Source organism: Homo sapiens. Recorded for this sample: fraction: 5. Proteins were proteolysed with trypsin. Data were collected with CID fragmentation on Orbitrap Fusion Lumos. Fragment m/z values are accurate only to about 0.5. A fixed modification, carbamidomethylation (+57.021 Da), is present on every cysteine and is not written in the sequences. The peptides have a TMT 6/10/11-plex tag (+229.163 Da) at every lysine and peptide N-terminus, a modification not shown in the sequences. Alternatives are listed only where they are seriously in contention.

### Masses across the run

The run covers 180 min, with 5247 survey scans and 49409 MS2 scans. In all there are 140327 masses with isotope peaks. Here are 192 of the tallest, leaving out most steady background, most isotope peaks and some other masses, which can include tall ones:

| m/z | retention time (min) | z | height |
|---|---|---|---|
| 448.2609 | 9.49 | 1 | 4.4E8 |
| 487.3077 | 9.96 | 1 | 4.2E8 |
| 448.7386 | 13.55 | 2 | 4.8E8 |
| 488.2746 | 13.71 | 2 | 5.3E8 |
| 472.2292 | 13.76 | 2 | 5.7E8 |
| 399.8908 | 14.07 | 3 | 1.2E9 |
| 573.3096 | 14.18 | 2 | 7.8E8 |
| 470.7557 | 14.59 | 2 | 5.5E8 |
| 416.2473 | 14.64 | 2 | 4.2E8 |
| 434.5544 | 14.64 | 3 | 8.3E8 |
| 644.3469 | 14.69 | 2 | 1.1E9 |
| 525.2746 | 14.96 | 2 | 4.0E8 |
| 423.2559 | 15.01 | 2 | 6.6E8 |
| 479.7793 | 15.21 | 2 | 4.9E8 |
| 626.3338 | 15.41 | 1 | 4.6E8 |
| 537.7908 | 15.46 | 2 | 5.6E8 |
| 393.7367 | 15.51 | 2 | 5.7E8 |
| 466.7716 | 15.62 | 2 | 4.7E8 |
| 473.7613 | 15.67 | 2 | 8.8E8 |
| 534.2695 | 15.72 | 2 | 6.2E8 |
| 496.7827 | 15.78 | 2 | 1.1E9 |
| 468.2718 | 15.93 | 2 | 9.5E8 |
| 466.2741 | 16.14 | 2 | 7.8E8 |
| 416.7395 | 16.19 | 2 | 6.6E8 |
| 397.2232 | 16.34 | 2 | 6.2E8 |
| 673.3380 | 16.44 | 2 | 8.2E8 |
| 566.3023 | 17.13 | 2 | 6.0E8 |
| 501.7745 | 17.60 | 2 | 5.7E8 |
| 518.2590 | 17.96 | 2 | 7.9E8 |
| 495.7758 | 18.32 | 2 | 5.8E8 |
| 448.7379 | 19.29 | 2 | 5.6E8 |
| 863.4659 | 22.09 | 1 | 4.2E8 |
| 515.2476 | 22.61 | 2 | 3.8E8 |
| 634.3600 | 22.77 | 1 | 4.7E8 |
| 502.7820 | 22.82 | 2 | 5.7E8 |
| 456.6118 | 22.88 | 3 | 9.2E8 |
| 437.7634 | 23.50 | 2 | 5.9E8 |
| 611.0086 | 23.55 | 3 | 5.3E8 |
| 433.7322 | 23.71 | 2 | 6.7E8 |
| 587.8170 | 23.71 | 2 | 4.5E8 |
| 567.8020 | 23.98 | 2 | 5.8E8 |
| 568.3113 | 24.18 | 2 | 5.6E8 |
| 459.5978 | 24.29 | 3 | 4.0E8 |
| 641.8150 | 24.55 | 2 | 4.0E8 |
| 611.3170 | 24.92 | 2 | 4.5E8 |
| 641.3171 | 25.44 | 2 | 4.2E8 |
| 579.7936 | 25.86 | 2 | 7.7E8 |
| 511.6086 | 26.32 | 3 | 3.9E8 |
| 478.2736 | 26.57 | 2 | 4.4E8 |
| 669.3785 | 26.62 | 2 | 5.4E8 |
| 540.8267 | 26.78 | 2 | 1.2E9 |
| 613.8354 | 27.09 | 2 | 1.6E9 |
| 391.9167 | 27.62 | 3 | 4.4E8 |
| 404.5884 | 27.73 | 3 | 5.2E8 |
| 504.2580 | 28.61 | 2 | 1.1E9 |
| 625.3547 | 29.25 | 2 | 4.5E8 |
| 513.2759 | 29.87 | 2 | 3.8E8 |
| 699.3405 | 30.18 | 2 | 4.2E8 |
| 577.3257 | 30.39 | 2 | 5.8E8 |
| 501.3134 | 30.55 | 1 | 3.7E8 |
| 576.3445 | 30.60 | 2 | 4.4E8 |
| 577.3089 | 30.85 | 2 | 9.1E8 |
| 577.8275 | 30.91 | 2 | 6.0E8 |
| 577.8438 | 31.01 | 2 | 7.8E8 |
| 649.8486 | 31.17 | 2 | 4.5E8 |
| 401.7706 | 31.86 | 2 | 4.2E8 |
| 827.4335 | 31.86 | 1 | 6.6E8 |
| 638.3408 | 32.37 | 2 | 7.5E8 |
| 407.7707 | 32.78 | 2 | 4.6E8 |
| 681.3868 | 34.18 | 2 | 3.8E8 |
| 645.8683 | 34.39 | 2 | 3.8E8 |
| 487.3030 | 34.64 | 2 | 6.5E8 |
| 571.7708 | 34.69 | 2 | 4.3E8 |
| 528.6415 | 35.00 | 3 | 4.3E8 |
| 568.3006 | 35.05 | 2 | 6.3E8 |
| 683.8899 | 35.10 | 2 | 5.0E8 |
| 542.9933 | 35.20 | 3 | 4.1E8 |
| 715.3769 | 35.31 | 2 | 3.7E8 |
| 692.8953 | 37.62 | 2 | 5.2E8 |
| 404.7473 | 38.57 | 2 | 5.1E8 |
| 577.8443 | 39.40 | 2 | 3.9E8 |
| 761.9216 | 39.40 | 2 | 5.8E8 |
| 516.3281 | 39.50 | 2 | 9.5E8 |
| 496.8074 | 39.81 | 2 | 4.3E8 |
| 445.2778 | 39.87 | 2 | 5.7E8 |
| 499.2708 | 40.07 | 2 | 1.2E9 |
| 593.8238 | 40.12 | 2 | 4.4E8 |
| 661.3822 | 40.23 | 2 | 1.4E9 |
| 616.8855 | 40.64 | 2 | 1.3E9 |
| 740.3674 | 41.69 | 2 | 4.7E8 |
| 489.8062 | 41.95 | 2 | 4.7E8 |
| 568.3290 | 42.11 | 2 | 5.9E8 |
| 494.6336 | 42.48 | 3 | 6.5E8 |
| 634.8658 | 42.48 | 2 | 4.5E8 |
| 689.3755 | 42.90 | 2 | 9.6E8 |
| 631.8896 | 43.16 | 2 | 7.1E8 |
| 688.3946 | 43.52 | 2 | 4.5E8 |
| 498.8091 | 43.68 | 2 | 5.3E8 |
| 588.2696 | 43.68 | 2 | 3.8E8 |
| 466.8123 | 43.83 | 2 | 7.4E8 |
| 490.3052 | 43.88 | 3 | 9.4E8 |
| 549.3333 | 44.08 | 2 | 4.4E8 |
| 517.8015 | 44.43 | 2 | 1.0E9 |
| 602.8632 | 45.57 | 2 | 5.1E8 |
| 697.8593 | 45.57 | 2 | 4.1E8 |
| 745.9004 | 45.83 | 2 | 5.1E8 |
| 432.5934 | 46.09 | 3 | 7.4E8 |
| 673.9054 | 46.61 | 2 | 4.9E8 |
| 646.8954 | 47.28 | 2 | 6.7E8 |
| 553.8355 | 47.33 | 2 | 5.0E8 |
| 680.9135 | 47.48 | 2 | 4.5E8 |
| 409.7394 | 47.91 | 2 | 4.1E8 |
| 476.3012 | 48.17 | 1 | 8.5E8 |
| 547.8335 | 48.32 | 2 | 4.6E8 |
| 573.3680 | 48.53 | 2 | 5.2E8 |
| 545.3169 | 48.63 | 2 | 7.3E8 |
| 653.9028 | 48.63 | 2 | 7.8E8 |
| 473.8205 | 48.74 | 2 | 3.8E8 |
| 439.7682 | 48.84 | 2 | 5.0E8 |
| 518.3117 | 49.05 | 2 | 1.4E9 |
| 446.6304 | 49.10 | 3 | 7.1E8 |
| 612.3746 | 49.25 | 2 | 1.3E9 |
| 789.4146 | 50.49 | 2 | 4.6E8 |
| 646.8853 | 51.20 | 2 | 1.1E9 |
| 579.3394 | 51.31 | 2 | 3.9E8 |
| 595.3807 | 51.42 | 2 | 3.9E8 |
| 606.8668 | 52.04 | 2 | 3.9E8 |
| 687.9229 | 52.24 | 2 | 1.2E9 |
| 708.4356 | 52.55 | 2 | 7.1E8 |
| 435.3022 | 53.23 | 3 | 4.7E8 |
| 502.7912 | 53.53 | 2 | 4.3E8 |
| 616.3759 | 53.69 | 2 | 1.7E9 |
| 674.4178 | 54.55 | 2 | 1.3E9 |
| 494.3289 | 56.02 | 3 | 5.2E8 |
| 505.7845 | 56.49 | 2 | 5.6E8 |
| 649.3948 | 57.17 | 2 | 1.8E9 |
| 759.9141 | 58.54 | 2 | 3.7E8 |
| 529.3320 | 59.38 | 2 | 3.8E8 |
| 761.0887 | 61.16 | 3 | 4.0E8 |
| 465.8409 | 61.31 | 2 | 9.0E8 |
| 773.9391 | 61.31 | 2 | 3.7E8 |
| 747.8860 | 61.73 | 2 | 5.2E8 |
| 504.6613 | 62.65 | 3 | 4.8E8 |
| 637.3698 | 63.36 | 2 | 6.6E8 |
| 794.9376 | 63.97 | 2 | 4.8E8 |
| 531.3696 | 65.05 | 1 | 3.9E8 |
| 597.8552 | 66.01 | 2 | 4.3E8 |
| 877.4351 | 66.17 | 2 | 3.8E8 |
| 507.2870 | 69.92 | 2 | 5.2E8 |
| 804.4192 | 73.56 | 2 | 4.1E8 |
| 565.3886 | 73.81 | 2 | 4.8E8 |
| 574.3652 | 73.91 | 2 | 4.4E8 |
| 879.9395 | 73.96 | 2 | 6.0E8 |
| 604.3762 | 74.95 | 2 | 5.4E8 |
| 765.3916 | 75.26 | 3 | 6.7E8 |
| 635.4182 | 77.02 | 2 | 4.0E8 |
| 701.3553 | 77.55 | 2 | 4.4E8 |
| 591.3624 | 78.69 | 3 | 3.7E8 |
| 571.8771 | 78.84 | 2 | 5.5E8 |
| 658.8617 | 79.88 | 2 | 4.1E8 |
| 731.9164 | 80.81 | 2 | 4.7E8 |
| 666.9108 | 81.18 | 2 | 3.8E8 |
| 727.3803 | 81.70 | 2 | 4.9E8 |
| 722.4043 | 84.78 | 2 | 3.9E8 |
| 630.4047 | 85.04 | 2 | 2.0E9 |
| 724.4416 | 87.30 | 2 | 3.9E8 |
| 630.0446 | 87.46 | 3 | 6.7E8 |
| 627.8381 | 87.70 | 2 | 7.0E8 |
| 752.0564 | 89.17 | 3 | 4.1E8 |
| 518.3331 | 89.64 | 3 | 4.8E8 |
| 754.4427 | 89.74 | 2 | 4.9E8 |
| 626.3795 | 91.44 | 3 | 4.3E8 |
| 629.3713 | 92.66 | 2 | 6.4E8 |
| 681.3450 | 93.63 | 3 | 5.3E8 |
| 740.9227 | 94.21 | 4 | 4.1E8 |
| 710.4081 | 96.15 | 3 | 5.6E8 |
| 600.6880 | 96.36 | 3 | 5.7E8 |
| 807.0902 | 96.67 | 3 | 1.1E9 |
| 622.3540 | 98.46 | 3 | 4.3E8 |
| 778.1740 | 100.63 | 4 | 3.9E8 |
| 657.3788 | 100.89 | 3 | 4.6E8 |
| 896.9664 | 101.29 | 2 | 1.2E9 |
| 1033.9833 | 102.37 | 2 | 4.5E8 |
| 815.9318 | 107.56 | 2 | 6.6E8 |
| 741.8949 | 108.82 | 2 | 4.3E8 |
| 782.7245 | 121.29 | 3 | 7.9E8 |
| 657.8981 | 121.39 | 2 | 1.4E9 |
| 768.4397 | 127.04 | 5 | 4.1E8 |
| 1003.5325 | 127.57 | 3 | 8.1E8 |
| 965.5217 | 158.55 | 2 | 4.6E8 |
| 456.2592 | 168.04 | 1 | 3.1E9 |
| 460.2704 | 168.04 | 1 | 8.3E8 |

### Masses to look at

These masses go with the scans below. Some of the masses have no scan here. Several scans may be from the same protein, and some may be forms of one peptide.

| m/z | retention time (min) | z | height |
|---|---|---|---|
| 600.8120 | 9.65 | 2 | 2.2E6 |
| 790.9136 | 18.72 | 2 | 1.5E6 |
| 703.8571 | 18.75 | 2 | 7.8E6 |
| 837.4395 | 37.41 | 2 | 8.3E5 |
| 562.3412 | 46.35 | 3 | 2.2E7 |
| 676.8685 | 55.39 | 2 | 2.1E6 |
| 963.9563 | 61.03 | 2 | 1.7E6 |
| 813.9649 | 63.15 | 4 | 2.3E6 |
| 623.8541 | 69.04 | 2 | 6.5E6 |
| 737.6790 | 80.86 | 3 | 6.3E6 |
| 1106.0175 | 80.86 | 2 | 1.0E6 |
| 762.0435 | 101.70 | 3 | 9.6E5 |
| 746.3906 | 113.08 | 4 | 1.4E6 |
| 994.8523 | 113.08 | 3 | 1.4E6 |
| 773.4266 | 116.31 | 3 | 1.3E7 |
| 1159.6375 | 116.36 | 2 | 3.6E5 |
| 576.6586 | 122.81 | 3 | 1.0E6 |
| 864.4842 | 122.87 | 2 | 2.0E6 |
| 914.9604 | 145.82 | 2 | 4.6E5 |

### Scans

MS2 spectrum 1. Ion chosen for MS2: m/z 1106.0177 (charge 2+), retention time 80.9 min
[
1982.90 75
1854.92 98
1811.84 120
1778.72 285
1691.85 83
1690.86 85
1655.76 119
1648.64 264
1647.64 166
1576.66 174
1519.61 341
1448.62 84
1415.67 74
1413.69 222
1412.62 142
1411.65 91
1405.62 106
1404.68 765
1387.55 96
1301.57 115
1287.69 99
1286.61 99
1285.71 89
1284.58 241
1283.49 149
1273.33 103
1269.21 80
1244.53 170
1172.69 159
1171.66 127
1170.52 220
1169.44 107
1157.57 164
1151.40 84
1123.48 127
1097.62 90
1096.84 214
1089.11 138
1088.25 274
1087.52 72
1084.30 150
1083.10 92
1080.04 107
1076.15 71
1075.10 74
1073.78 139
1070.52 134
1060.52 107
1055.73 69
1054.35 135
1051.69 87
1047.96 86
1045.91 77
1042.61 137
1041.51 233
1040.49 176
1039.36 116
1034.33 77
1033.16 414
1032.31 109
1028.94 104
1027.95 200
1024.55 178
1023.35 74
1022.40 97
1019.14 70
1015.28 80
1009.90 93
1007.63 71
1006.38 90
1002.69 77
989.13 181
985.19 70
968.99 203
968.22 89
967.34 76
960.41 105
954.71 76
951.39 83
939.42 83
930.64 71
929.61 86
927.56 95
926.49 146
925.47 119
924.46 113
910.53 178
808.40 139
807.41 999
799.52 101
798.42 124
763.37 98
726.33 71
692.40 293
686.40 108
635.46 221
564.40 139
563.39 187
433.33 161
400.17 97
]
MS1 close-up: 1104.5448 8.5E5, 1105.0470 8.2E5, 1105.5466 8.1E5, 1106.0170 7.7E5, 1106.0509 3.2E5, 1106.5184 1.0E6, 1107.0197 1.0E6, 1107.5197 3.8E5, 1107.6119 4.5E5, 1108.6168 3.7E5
Explained peaks:
* 433.33 = y2 +GK
* 635.46 = y4 +AM
* 763.37 = y5 +Q
* 910.53 = y6 +F
* 1070.52 = y7 +C
* 1157.57 = y8 +S
* 1244.53 = y9 +S
* 1404.68 = y10 +C
* 1519.61 = y11 +D
* 1648.64 = y12 +E
* 1811.84 = y13 +Y
* 400.17 = b2 +GL
* 563.39 = b3 +Y
* 692.40 = b4 +E
* 807.41 = b5 +D
* 967.34 = b6 +C
* 1054.35 = b7 +S
* 1301.57 = b9 +SC
* 1448.62 = b10 +F
* 1576.66 = b11 +Q
* 1647.64 = b12 +A
* 1778.72 = b13 +M
* 1387.55 = y10-NH3
* 1123.48 = b8-H2O
* 1283.49 = b9-H2O
* 939.42 = a6
* 808.40 = b5 iso1
* 1405.62 = y10 iso1
Proposed sequence: GLYEDCSSCFQAMGK 99%
Protein: Cytokine-like nuclear factor N-PAC (GLYR1, Q49A26)

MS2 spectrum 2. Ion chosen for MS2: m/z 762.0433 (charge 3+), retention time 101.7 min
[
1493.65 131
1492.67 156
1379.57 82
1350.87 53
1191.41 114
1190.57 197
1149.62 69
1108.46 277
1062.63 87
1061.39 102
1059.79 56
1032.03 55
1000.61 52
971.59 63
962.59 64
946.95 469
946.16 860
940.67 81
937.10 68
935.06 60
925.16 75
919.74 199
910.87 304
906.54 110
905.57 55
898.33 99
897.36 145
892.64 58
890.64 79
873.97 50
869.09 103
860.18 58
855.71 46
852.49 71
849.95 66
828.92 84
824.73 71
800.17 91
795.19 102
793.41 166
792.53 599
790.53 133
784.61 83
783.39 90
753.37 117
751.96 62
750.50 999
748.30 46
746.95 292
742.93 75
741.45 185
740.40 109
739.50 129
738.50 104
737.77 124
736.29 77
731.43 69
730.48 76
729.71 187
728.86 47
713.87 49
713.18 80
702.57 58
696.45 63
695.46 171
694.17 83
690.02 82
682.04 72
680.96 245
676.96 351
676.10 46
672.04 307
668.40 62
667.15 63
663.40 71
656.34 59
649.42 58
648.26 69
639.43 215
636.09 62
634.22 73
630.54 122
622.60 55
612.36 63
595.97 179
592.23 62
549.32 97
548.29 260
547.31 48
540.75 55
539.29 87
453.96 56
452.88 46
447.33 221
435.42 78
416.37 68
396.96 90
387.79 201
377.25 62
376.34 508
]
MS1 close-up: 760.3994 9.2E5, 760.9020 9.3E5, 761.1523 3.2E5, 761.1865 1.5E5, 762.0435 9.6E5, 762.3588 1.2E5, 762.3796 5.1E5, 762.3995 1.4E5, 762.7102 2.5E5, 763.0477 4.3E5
Explained peaks:
* 376.34 = y1 +K
* 447.33 = y2 +A
* 695.46 = y4 +FT
* 792.53 = y5 +P
* 396.96 = y5²⁺
* 906.54 = y6 +N
* 612.36 = y9²⁺ +EST
* 694.17 = y10²⁺ +Y
* 783.39 = b4
* 1061.39 = b6 +DY
* 1190.57 = b7 +E
* 595.97 = b7²⁺
* 639.43 = b8²⁺ +S
* 690.02 = b9²⁺ +T
* 1492.67 = b10 +N
* 746.95 = b10²⁺
* 869.09 = b12²⁺ +PF
* 919.74 = b13²⁺ +T
* 630.54 = b8-H2O²⁺
* 680.96 = b9-H2O²⁺
* 946.16 = b14-H2O²⁺
* 548.29 = y3 or y8²⁺
* 377.25 = y1 iso1
* 696.45 = y4 iso1
* 793.41 = y5 iso1
* 1191.41 = b7 iso1
* 1493.65 = b10 iso1
Proposed sequence: QDYFDYESTNPFTAK 99%
Protein: Rab11 family-interacting protein 2 (RAB11FIP2, Q7L804)

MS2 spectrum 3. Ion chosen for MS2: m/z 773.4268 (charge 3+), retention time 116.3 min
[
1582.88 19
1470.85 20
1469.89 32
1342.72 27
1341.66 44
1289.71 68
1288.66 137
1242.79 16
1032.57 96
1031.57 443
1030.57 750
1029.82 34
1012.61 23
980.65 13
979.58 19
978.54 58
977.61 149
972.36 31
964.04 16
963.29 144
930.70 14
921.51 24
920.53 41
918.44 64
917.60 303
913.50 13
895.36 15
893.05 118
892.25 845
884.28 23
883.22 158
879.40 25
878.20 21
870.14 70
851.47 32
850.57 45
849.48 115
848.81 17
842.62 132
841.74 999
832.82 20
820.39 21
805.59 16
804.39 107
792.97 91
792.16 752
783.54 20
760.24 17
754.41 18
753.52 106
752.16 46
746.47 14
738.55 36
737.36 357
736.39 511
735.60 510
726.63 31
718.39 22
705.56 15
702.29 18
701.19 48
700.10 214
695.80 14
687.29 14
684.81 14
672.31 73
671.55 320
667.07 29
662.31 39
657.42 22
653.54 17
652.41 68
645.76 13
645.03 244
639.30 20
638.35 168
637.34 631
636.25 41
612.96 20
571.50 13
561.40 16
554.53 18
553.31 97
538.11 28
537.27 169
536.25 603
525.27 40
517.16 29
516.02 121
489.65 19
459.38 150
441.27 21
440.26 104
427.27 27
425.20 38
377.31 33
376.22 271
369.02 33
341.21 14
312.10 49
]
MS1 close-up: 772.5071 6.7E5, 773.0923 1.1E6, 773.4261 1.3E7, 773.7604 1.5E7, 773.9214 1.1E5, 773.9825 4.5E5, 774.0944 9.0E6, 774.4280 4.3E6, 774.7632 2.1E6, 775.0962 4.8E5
Explained peaks:
* 376.22 = y1 +K
* 536.25 = y2 +C
* 637.34 = y3 +T
* 736.39 = y4 +V
* 849.48 = y5 +I
* 425.20 = y5²⁺
* 920.53 = y6 +A
* 977.61 = y7 +G
* 1288.66 = y10 +PDV
* 645.03 = y10²⁺
* 804.39 = b5
* 917.60 = b6 +L
* 459.38 = b6²⁺
* 1030.57 = b7 +L
* 516.02 = b7²⁺
* 1341.66 = b10 +PDV
* 671.55 = b10²⁺
* 700.10 = b11²⁺ +G
* 1469.89 = b12 +A
* 735.60 = b12²⁺
* 1582.88 = b13 +I
* 792.16 = b13²⁺
* 841.74 = b14²⁺ +V
* 892.25 = b15²⁺ +T
* 718.39 = y4-H2O
* 1012.61 = b7-H2O
* 612.96 = b9-H2O²⁺
* 662.31 = b10-H2O²⁺
* 883.22 = b15-H2O²⁺
* 377.31 = y1 iso1
* 537.27 = y2 iso1
* 638.35 = y3 iso1
* 850.57 = y5 iso1
* 918.44 = b6 iso1
* 921.51 = y6 iso1
* 978.54 = y7 iso1
* 1031.57 = b7 iso1
* 1289.71 = y10 iso1
* 1342.72 = b10 iso1
* 1470.85 = b12 iso1
Proposed sequence: ETESQLLPDVGAIVTCK 99%
Protein: Exosome complex component CSL4 (EXOSC1, Q9Y3B2)

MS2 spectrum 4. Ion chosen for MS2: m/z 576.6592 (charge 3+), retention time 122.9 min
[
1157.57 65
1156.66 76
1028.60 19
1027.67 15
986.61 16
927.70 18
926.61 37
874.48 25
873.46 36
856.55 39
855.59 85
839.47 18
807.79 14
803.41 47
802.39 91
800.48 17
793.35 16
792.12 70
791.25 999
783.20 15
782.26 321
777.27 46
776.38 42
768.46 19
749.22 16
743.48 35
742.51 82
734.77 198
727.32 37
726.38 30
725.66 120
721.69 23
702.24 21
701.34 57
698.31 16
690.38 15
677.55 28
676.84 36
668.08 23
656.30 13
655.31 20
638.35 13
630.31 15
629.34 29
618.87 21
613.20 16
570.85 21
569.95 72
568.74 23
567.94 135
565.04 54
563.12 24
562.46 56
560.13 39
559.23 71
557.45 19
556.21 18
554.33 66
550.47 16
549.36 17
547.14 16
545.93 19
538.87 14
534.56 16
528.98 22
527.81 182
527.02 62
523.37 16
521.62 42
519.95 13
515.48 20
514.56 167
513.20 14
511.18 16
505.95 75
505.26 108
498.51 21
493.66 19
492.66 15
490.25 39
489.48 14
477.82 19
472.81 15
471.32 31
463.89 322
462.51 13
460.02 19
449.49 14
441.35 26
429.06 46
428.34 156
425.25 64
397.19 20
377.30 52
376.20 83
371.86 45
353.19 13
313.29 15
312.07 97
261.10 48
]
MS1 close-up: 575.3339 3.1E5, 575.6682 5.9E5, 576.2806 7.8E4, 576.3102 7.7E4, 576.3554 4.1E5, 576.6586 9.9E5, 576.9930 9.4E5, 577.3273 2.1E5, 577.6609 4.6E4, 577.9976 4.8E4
Explained peaks:
* 261.10 = y2 +IE
* 376.20 = y3 +D
* 701.34 = y6 +EPV
* 802.39 = y7 +T
* 873.46 = y8 +A
* 471.32 = b2 +QL
* 629.34 = b4 +SA
* 742.51 = b5 +L
* 855.59 = b6 +I
* 926.61 = b7 +A
* 463.89 = b7²⁺
* 514.56 = b8²⁺ +T
* 1156.66 = b9 +E
* 734.77 = b12²⁺ +PVD
* 791.25 = b13²⁺ +I
* 554.33 = y5-H2O
* 505.26 = b8-H2O²⁺
* 725.66 = b12-H2O²⁺
* 782.26 = b13-H2O²⁺
* 428.34 = b6²⁺ or y8-H2O²⁺
* 630.31 = b4 iso1
* 702.24 = y6 iso1
* 743.48 = b5 iso1
* 803.41 = y7 iso1
* 856.55 = b6 iso1
* 874.48 = y8 iso1
* 927.70 = b7 iso1
* 1157.57 = b9 iso1
Proposed sequence: QLSALIATEPVDIE 90%
Protein: Coiled-coil domain-containing protein 91 (CCDC91, Q7Z6B0)

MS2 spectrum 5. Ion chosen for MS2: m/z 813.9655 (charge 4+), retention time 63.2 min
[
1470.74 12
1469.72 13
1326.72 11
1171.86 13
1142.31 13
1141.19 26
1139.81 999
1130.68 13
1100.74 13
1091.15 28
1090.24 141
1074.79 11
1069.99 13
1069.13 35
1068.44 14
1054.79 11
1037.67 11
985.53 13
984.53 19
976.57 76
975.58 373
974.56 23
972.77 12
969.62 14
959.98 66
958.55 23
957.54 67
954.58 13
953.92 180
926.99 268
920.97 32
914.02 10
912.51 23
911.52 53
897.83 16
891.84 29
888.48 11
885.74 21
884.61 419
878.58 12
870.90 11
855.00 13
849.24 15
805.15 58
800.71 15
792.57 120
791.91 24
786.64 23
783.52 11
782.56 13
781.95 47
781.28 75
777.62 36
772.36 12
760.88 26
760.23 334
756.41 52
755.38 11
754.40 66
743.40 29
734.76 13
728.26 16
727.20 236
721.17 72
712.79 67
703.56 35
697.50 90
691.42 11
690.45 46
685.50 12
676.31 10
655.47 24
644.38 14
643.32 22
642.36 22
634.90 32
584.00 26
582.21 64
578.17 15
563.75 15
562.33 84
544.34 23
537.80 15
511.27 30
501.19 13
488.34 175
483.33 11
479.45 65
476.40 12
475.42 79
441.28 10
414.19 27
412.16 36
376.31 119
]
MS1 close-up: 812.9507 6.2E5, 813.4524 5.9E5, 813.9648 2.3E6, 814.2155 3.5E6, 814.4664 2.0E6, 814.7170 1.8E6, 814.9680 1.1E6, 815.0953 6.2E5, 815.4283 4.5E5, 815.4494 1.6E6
Explained peaks:
* 376.31 = y1 +K
* 475.42 = y2 +V
* 562.33 = y3 +S
* 690.45 = y4 +Q
* 777.62 = y5 +S
* 975.58 = y7 +PT
* 488.34 = y7²⁺
* 911.52 = b7
* 884.61 = b13²⁺
* 1090.24 = b18²⁺
* 1139.81 = b19²⁺ +V
* 957.54 = y7-H2O
* 476.40 = y2 iso1
* 691.42 = y4 iso1
* 912.51 = b7 iso1
* 976.57 = y7 iso1
Proposed sequence: SQVPAAQPTAETKPATAAVPTSQSVK 99%
Protein: Zinc fingers and homeoboxes protein 1 (ZHX1, Q9UKY1)

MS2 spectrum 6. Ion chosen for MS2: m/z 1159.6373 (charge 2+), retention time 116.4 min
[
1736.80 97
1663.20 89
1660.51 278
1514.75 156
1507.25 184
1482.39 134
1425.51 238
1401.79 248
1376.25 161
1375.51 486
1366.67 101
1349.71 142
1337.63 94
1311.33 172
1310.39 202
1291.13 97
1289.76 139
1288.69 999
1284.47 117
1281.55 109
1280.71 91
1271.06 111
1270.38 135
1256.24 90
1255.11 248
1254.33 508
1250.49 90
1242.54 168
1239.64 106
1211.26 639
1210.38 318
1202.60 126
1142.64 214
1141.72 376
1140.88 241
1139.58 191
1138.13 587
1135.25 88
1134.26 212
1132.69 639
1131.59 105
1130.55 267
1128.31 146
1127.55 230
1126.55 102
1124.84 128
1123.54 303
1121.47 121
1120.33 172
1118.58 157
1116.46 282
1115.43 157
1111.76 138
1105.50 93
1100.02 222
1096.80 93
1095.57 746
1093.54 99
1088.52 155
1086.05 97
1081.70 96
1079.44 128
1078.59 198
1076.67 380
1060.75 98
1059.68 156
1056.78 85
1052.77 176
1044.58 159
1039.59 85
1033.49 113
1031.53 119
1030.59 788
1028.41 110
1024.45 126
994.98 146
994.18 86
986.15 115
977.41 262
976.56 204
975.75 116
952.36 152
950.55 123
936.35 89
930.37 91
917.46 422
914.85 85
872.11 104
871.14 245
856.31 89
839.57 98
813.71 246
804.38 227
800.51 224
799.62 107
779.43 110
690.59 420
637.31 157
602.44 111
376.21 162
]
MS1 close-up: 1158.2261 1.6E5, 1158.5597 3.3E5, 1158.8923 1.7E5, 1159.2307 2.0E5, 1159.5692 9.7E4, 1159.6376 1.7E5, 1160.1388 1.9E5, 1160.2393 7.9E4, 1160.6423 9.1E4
Same neutral mass as scan 3, at another charge and at about the same time. The peaks in common include scan 3's b5, b6, b7, y1, y3, y7 and y10.
Explained peaks:
* 376.21 = y1 +K
* 637.31 = y3 +TC
* 977.41 = y7
* 1076.67 = y8 +V
* 1288.69 = y10 +PD
* 1401.79 = y11 +L
* 1514.75 = y12 +L
* 804.38 = b5
* 917.46 = b6 +L
* 1030.59 = b7 +L
* 1127.55 = b8 +P
* 1242.54 = b9 +D
* 1031.53 = b7 iso1
* 1289.76 = y10 iso1
Proposed sequence: ETESQLLPDVGAIVTCK 99%
Protein: Exosome complex component CSL4 (EXOSC1, Q9Y3B2)

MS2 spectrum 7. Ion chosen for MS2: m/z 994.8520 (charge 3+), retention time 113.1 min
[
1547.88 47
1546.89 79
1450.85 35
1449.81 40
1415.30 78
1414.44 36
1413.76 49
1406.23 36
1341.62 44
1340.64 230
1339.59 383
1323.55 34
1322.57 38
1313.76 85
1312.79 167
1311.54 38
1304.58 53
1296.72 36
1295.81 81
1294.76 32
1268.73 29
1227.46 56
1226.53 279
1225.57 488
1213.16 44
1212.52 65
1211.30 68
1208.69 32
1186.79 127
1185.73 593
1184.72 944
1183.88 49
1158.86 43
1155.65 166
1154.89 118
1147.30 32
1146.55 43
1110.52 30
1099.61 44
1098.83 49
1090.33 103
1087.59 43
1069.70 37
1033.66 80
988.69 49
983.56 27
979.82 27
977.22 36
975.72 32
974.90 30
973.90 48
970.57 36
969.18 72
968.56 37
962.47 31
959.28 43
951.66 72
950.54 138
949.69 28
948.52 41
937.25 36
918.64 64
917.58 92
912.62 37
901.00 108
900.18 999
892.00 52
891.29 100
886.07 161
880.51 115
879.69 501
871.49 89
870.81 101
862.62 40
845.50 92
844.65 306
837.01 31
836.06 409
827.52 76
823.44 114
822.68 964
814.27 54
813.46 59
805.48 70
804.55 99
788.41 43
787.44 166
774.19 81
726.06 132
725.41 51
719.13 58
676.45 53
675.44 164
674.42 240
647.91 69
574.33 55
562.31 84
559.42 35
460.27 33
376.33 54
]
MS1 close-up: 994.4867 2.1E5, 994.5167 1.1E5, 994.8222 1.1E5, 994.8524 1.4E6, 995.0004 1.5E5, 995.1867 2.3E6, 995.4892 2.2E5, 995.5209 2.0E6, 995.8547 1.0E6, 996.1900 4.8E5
Explained peaks:
* 376.33 = y1 +K
* 562.31 = y2 +W
* 675.44 = y3 +L
* 804.55 = y4 +E
* 917.58 = y5 +I
* 988.69 = y6 +A
* 1087.59 = y7 +V
* 1184.72 = y8 +P
* 1312.79 = y9 +Q
* 1449.81 = y10 +H
* 725.41 = y10²⁺
* 1546.89 = y11 +P
* 774.19 = y11²⁺
* 822.68 = y12²⁺ +P
* 879.69 = y13²⁺ +N
* 559.42 = b3 +TVE
* 674.42 = b4 +D
* 787.44 = b5 +I
* 950.54 = b6 +Y
* 1110.52 = b7 +C
* 1225.57 = b8 +D
* 1339.59 = b9 +N
* 836.06 = b12²⁺ +PPH
* 900.18 = b13²⁺ +Q
* 948.52 = b14²⁺ +P
* 1033.66 = b16²⁺ +VA
* 1090.33 = b17²⁺ +I
* 1211.30 = b19²⁺ +EL
* 970.57 = y6-H2O
* 1069.70 = y7-H2O
* 1294.76 = y9-H2O
* 1322.57 = b9-NH3
* 1154.89 = b18²⁺ or y17²⁺
* 676.45 = y3 iso1
* 788.41 = b5 iso1
* 918.64 = y5 iso1
* 951.66 = b6 iso1
* 1185.73 = y8 iso1
* 1226.53 = b8 iso1
* 1313.76 = y9 iso1
* 1323.55 = b9-NH3 iso1
* 1340.64 = b9 iso1
* 1450.85 = y10 iso1
* 1547.88 = y11 iso1
Proposed sequence: TVEDIYCDNPPHQPVAIELWK 99%
Protein: NADH dehydrogenase (ubiquinone) complex I, assembly factor 6 (NDUFAF6, Q330K2)

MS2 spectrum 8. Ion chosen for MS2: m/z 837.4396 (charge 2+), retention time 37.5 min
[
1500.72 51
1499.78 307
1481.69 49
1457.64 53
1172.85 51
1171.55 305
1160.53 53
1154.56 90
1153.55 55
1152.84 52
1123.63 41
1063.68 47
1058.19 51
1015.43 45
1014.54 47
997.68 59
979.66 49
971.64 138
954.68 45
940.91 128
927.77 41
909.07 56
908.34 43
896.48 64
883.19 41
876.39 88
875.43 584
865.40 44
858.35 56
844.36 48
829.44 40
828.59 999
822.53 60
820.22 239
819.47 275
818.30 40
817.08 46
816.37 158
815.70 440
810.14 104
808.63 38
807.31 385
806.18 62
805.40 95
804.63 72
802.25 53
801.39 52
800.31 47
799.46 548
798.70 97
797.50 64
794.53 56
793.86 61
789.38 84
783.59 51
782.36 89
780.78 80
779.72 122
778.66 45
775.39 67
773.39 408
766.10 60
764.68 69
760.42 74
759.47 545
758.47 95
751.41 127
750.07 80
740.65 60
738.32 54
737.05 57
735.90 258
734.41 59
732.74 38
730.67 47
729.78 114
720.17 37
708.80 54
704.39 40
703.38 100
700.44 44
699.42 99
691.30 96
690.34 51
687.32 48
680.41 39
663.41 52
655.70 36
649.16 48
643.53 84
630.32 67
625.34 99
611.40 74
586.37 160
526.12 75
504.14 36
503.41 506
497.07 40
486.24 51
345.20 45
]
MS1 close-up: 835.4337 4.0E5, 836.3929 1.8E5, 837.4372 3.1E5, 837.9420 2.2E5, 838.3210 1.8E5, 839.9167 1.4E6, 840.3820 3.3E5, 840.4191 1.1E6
Explained peaks:
* 799.46 = y7
* 971.64 = y9 +GD
* 1171.55 = y11 +AE
* 586.37 = y11²⁺
* 503.41 = b3 +ASD
* 703.38 = b5 +AE
* 875.43 = b7 +GD
* 1499.78 = b13
* 611.40 = y5-H2O
* 782.36 = y7-NH3
* 896.48 = y8-H2O
* 1153.55 = y11-H2O
* 1154.56 = y11-NH3
* 1481.69 = b13-H2O
* 828.59 = parent-H2O²⁺
* 704.39 = b5 iso1
* 800.31 = y7 iso1
* 876.39 = b7 iso1
* 1500.72 = b13 iso1
Proposed sequence: ASDAEGDVAALNRR 98%
Protein: a variant or close relative of Tropomyosin alpha-4 chain (TPM4, P67936)

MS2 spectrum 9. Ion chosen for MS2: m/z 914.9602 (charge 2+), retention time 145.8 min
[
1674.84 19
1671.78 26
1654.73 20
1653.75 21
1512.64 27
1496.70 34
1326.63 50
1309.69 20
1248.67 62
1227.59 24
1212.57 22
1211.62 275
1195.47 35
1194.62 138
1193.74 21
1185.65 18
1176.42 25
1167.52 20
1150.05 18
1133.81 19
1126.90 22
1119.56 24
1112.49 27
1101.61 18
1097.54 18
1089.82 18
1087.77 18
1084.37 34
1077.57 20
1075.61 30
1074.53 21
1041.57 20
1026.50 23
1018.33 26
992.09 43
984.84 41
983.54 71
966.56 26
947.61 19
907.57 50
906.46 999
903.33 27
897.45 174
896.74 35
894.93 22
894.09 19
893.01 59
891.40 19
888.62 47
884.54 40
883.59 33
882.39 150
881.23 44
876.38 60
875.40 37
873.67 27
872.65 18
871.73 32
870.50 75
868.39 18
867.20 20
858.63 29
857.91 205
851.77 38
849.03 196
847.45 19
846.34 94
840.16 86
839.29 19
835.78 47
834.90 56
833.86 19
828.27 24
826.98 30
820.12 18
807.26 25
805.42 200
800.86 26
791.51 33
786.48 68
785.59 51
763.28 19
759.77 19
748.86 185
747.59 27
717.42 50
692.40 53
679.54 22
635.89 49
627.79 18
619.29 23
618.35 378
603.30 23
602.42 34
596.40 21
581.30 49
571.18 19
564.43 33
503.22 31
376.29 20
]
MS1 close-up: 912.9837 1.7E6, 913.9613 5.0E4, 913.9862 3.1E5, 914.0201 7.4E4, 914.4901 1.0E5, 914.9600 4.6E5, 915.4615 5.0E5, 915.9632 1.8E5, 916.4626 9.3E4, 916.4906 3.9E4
Explained peaks: none made
Proposed sequence: no peptide assigned

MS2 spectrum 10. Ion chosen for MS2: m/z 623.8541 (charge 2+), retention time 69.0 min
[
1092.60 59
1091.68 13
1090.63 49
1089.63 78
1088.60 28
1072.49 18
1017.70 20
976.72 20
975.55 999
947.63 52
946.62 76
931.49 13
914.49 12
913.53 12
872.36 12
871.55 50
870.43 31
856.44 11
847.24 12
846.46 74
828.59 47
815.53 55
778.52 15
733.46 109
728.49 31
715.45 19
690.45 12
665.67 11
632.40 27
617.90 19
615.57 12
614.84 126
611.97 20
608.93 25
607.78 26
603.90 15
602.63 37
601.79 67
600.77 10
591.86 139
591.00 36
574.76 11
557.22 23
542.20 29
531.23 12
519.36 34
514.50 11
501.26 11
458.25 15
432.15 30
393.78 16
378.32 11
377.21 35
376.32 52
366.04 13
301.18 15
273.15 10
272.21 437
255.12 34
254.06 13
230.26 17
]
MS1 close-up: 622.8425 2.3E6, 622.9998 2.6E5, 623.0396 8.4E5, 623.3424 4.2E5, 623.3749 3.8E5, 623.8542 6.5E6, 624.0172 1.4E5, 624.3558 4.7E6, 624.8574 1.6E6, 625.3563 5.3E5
Explained peaks:
* 272.21 = y2 +PR
* 728.49 = y6
* 815.53 = y7 +S
* 946.62 = y8 +M
* 432.15 = b2 +AM
* 519.36 = b3 +S
* 632.40 = b4 +L
* 733.46 = b5 +T
* 846.46 = b6 +I
* 975.55 = b7 +E
* 255.12 = y2-NH3
* 828.59 = b6-H2O
* 614.84 = parent-H2O²⁺
* 976.72 = b7 iso1
Proposed sequence: AMSLTIEPR 99%
Protein: CUB domain-containing protein 1 (CDCP1, Q9H5V8)

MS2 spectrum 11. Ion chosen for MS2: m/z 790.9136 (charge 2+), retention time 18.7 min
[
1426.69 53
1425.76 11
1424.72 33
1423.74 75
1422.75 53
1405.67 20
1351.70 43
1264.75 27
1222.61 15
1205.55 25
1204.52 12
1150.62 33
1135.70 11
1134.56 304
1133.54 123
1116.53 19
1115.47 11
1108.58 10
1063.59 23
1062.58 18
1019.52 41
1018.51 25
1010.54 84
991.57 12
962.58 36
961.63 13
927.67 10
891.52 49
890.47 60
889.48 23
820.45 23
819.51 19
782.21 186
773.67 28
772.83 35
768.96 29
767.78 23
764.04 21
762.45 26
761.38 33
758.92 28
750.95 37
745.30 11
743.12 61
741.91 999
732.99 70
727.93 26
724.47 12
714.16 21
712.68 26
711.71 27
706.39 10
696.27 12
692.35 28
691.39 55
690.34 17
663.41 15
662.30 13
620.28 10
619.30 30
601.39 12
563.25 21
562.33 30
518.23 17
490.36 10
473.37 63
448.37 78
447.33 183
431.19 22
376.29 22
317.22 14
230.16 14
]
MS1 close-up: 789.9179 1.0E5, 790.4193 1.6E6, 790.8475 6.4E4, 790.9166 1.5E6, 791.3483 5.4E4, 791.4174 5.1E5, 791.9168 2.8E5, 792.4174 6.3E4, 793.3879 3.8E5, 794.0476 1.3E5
Explained peaks:
* 376.29 = y1 +K
* 447.33 = y2 +A
* 562.33 = y3 +D
* 691.39 = y4 +E
* 820.45 = y5 +Q(deam)
* 962.58 = y7 +AA
* 1063.59 = y8 +T
* 1150.62 = y9 +S
* 1264.75 = y10 +N
* 431.19 = b2 +SN
* 619.30 = b4 +ST
* 761.38 = b6 +AA
* 890.47 = b7 +Q(deam)
* 1019.52 = b8 +E
* 1134.56 = b9 +D
* 1205.55 = b10 +A
* 1133.54 = y9-NH3
* 601.39 = b4-H2O
* 1116.53 = b9-H2O
* 490.36 = a3
* 782.21 = parent-H2O²⁺
* 620.28 = b4 iso1
* 692.35 = y4 iso1
* 1135.70 = b9 iso1
Proposed sequence: SNSTAAQ(deam)EDAK 95%
Protein: Zinc finger protein 185 (ZNF185, O15231)

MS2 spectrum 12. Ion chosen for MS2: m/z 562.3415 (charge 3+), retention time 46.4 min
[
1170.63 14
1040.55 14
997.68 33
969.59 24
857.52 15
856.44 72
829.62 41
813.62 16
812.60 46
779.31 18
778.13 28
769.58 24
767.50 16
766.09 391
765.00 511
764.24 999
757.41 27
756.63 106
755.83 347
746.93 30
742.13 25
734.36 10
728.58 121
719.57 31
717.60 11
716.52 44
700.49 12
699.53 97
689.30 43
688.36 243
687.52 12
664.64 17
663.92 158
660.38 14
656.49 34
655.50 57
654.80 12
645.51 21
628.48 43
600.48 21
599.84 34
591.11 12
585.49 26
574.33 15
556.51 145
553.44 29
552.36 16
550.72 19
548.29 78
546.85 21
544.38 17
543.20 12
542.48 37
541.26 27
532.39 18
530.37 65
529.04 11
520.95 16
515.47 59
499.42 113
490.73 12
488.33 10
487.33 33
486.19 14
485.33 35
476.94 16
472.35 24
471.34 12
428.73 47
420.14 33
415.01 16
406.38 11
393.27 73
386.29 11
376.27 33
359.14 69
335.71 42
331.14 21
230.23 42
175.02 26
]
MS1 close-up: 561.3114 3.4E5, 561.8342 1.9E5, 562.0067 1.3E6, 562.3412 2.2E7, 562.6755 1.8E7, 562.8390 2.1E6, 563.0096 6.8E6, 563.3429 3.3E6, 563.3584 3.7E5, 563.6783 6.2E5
Explained peaks:
* 175.02 = y1 +R
* 645.51 = y3 +IK
* 716.52 = y4 +A
* 829.62 = y5 +L
* 997.68 = y7 +PA
* 499.42 = y7²⁺
* 599.84 = y9²⁺ +SN
* 663.92 = y10²⁺ +Q
* 359.14 = b1 +E
* 487.33 = b2 +Q
* 688.36 = b4 +SN
* 393.27 = b5²⁺ +P
* 856.44 = b6 +A
* 428.73 = b6²⁺
* 969.59 = b7 +L
* 485.33 = b7²⁺
* 755.83 = b10²⁺ +AIK
* 628.48 = y3-NH3
* 699.53 = y4-NH3
* 331.14 = a1
* 488.33 = b2 iso1
* 689.30 = b4 iso1
* 700.49 = y4-NH3 iso1
* 717.60 = y4 iso1
* 857.52 = b6 iso1
Proposed sequence: EQSNPALAIKR 99%
Protein: Cyclin-dependent kinase 7 (CDK7, P50613)

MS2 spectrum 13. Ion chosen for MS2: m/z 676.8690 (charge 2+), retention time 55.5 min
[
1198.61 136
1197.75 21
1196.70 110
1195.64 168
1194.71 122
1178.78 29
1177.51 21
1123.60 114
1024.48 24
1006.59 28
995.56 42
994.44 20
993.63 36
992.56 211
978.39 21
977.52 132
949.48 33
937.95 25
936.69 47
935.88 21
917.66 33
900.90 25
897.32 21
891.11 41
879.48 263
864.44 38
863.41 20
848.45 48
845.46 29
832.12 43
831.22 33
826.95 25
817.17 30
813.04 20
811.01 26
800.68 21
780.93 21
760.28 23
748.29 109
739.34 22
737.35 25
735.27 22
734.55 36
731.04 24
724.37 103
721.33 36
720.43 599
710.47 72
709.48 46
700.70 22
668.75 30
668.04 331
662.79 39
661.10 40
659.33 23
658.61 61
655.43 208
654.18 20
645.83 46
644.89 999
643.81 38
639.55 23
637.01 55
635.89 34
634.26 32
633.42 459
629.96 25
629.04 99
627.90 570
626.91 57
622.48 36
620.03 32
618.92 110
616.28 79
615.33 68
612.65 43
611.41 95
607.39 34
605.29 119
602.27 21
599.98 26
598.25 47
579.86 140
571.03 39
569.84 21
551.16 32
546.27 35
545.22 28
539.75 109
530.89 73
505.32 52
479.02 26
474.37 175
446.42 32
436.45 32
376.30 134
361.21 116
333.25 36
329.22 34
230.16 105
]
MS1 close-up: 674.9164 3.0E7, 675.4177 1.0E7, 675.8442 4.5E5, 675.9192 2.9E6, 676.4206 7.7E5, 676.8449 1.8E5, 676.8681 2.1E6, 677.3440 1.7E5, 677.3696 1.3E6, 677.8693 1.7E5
Explained peaks:
* 376.30 = y1 +K
* 505.32 = y2 +E
* 633.42 = y3 +Q
* 748.29 = y4 +D
* 879.48 = y5 +M
* 992.56 = y6 +I
* 361.21 = b1 +M
* 474.37 = b2 +I
* 605.29 = b3 +M
* 720.43 = b4 +D
* 848.45 = b5 +Q
* 977.52 = b6 +E
* 333.25 = a1
* 446.42 = a2
* 949.48 = a6
* 668.04 = parent-H2O²⁺
* 634.26 = y3 iso1
* 721.33 = b4 iso1
* 978.39 = b6 iso1
* 993.63 = y6 iso1
Proposed sequence: MIMDQEK 99%
Protein: General transcription factor 3C polypeptide 1 (GTF3C1, Q12789)

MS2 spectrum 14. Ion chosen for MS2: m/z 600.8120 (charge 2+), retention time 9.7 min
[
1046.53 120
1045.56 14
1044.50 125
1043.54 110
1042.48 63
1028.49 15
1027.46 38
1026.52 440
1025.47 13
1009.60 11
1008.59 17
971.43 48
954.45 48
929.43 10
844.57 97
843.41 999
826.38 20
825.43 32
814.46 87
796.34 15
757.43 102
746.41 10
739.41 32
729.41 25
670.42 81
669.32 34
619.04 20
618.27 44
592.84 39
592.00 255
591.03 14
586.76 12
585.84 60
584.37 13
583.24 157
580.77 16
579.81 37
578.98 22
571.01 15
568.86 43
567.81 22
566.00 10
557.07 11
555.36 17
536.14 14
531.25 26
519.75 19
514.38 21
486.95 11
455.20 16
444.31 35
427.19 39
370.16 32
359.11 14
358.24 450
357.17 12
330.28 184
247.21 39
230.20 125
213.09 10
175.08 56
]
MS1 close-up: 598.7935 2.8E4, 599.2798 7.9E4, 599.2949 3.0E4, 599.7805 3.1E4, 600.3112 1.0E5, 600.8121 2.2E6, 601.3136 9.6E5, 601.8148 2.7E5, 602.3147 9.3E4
Explained peaks:
* 175.08 = y1 +R
* 444.31 = y4 +GPD
* 531.25 = y5 +S
* 618.27 = y6 +S
* 843.41 = y8 +PQ
* 358.24 = b1 +Q
* 583.24 = b3 +PQ
* 670.42 = b4 +S
* 757.43 = b5 +S
* 814.46 = b6 +G
* 1026.52 = b8 +PD
* 370.16 = y3-NH3
* 825.43 = y8-H2O
* 739.41 = b5-H2O
* 330.28 = a1
* 592.00 = parent-H2O²⁺
* 359.11 = b1 iso1
* 584.37 = b3 iso1
* 844.57 = y8 iso1
* 1027.46 = b8 iso1
Proposed sequence: QPQSSGPDR 99%
Protein: Isoform 3 of Kinesin-like protein KIF13A (KIF13A, Q9H1H9-3) (or a close relative)

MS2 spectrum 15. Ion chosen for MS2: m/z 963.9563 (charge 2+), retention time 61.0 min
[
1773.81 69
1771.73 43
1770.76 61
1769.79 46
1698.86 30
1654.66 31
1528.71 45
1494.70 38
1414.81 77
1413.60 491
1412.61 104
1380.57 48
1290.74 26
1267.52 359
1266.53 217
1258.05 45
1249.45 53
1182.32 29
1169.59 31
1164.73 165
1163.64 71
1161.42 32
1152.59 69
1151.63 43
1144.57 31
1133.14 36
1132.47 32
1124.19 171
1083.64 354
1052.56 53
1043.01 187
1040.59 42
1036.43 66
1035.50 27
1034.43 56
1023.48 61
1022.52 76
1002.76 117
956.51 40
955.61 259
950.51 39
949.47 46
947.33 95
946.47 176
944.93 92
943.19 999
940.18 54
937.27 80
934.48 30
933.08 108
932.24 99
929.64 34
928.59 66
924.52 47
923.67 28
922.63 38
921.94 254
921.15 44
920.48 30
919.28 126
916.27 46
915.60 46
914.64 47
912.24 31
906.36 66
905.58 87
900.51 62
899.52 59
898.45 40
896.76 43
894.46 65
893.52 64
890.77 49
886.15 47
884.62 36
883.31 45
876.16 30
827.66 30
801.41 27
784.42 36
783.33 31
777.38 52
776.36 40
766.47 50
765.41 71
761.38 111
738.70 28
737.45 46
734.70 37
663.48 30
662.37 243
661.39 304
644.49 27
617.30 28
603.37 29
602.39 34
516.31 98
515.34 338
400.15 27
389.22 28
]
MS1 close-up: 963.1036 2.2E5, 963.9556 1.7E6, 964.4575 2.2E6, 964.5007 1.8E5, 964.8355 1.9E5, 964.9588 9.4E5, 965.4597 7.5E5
Explained peaks:
* 661.39 = y5
* 776.36 = y6 +D
* 905.58 = y7 +E
* 1034.43 = y8 +E
* 1412.61 = y11 +SYQ
* 515.34 = b3 +GLD
* 602.39 = b4 +S
* 765.41 = b5 +Y
* 893.52 = b6 +Q
* 1022.52 = b7 +E
* 1151.63 = b8 +E
* 1266.53 = b9 +D
* 1144.57 = y9-H2O
* 737.45 = a5
* 516.31 = b3 iso1
* 1023.48 = b7 iso1
* 1035.50 = y8 iso1
Proposed sequence: GLDSYQEEDLNCVR 99%
Protein: Isoform 3 of Kinesin-like protein KIF13A (KIF13A, Q9H1H9-3)

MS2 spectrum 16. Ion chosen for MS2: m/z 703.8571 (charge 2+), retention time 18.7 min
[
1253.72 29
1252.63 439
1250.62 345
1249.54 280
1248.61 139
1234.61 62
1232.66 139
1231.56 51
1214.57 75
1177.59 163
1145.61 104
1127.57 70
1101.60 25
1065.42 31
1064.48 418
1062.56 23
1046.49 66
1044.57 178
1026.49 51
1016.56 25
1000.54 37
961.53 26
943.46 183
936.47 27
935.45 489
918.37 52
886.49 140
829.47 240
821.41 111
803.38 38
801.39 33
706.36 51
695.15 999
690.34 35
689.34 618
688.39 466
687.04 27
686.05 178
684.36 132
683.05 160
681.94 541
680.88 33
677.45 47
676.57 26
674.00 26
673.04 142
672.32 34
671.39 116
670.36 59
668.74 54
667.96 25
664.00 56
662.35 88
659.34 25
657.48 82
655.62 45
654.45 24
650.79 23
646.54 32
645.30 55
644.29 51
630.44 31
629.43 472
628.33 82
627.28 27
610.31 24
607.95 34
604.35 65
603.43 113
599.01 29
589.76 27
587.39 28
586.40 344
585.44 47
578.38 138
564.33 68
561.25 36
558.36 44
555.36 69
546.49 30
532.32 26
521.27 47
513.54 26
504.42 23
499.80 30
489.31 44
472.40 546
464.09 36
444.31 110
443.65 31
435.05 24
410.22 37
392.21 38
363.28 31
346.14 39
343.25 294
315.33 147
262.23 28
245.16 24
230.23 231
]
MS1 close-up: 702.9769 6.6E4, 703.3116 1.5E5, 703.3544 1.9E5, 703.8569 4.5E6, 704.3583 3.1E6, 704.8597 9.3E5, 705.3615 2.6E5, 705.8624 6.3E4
Explained peaks:
* 262.23 = y2 +SR
* 363.28 = y3 +T
* 521.27 = y5 +GT
* 578.38 = y6 +G
* 706.36 = y7 +Q
* 821.41 = y8 +D
* 935.45 = y9 +N
* 1064.48 = y10 +E
* 343.25 = b1 +L
* 472.40 = b2 +E
* 586.40 = b3 +N
* 829.47 = b5 +DQ
* 886.49 = b6 +G
* 943.46 = b7 +G
* 1044.57 = b8 +T
* 1145.61 = b9 +T
* 1232.66 = b10 +S
* 245.16 = y2-NH3
* 561.25 = y6-NH3
* 689.34 = y7-NH3
* 803.38 = y8-H2O
* 1046.49 = y10-H2O
* 684.36 = b4-NH3
* 1026.49 = b8-H2O
* 1127.57 = b9-H2O
* 1214.57 = b10-H2O
* 315.33 = a1
* 444.31 = a2
* 558.36 = a3
* 1016.56 = a8
* 695.15 = parent-H2O²⁺
* 587.39 = b3 iso1
* 690.34 = y7-NH3 iso1
* 936.47 = y9 iso1
* 1065.42 = y10 iso1
Proposed sequence: LENDQGGTTSR 99%
Protein: Isoform 3 of Kinesin-like protein KIF13A (KIF13A, Q9H1H9-3)

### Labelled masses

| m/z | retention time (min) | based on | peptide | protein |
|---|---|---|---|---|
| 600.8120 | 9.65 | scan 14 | QPQSSGPDR | KIF13A (or a close relative) |
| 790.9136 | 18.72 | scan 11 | SNSTAAQ(deam)EDAK | ZNF185 |
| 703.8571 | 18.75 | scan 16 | LENDQGGTTSR | KIF13A |
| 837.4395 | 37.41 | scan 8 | ASDAEGDVAALNRR | a variant or close relative of TPM4 |
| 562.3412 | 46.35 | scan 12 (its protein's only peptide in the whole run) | EQSNPALAIKR | CDK7 (rests on one peptide) |
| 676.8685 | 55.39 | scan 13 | MIMDQEK | GTF3C1 |
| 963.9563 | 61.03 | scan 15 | GLDSYQEEDLNCVR | KIF13A |
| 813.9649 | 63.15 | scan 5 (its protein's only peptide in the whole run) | SQVPAAQPTAETKPATAAVPTSQSVK | ZHX1 (rests on one peptide) |
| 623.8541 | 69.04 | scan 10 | AMSLTIEPR | CDCP1 |
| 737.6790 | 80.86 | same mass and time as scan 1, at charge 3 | GLYEDCSSCFQAMGK | GLYR1 |
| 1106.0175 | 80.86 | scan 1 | GLYEDCSSCFQAMGK | GLYR1 |
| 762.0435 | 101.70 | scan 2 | QDYFDYESTNPFTAK | RAB11FIP2 |
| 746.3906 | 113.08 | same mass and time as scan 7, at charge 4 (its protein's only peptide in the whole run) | TVEDIYCDNPPHQPVAIELWK | NDUFAF6 (rests on one peptide) |
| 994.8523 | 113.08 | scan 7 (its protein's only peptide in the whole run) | TVEDIYCDNPPHQPVAIELWK | NDUFAF6 (rests on one peptide) |
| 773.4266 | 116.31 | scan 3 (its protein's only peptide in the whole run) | ETESQLLPDVGAIVTCK | EXOSC1 (rests on one peptide) |
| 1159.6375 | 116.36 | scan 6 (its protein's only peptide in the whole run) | ETESQLLPDVGAIVTCK | EXOSC1 (rests on one peptide) |
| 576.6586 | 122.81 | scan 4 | QLSALIATEPVDIE | CCDC91 |
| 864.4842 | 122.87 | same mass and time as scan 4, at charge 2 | QLSALIATEPVDIE | CCDC91 |
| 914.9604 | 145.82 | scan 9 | not assigned | - |

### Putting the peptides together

- Scans 14, 15 and 16: 3 peptides of Isoform 3 of Kinesin-like protein KIF13A (KIF13A, Q9H1H9-3). These scans cover residues 640-648, 1069-1082 and 1739-1749 of its 1749 residues. 1 of the peptides could also come from a close relative.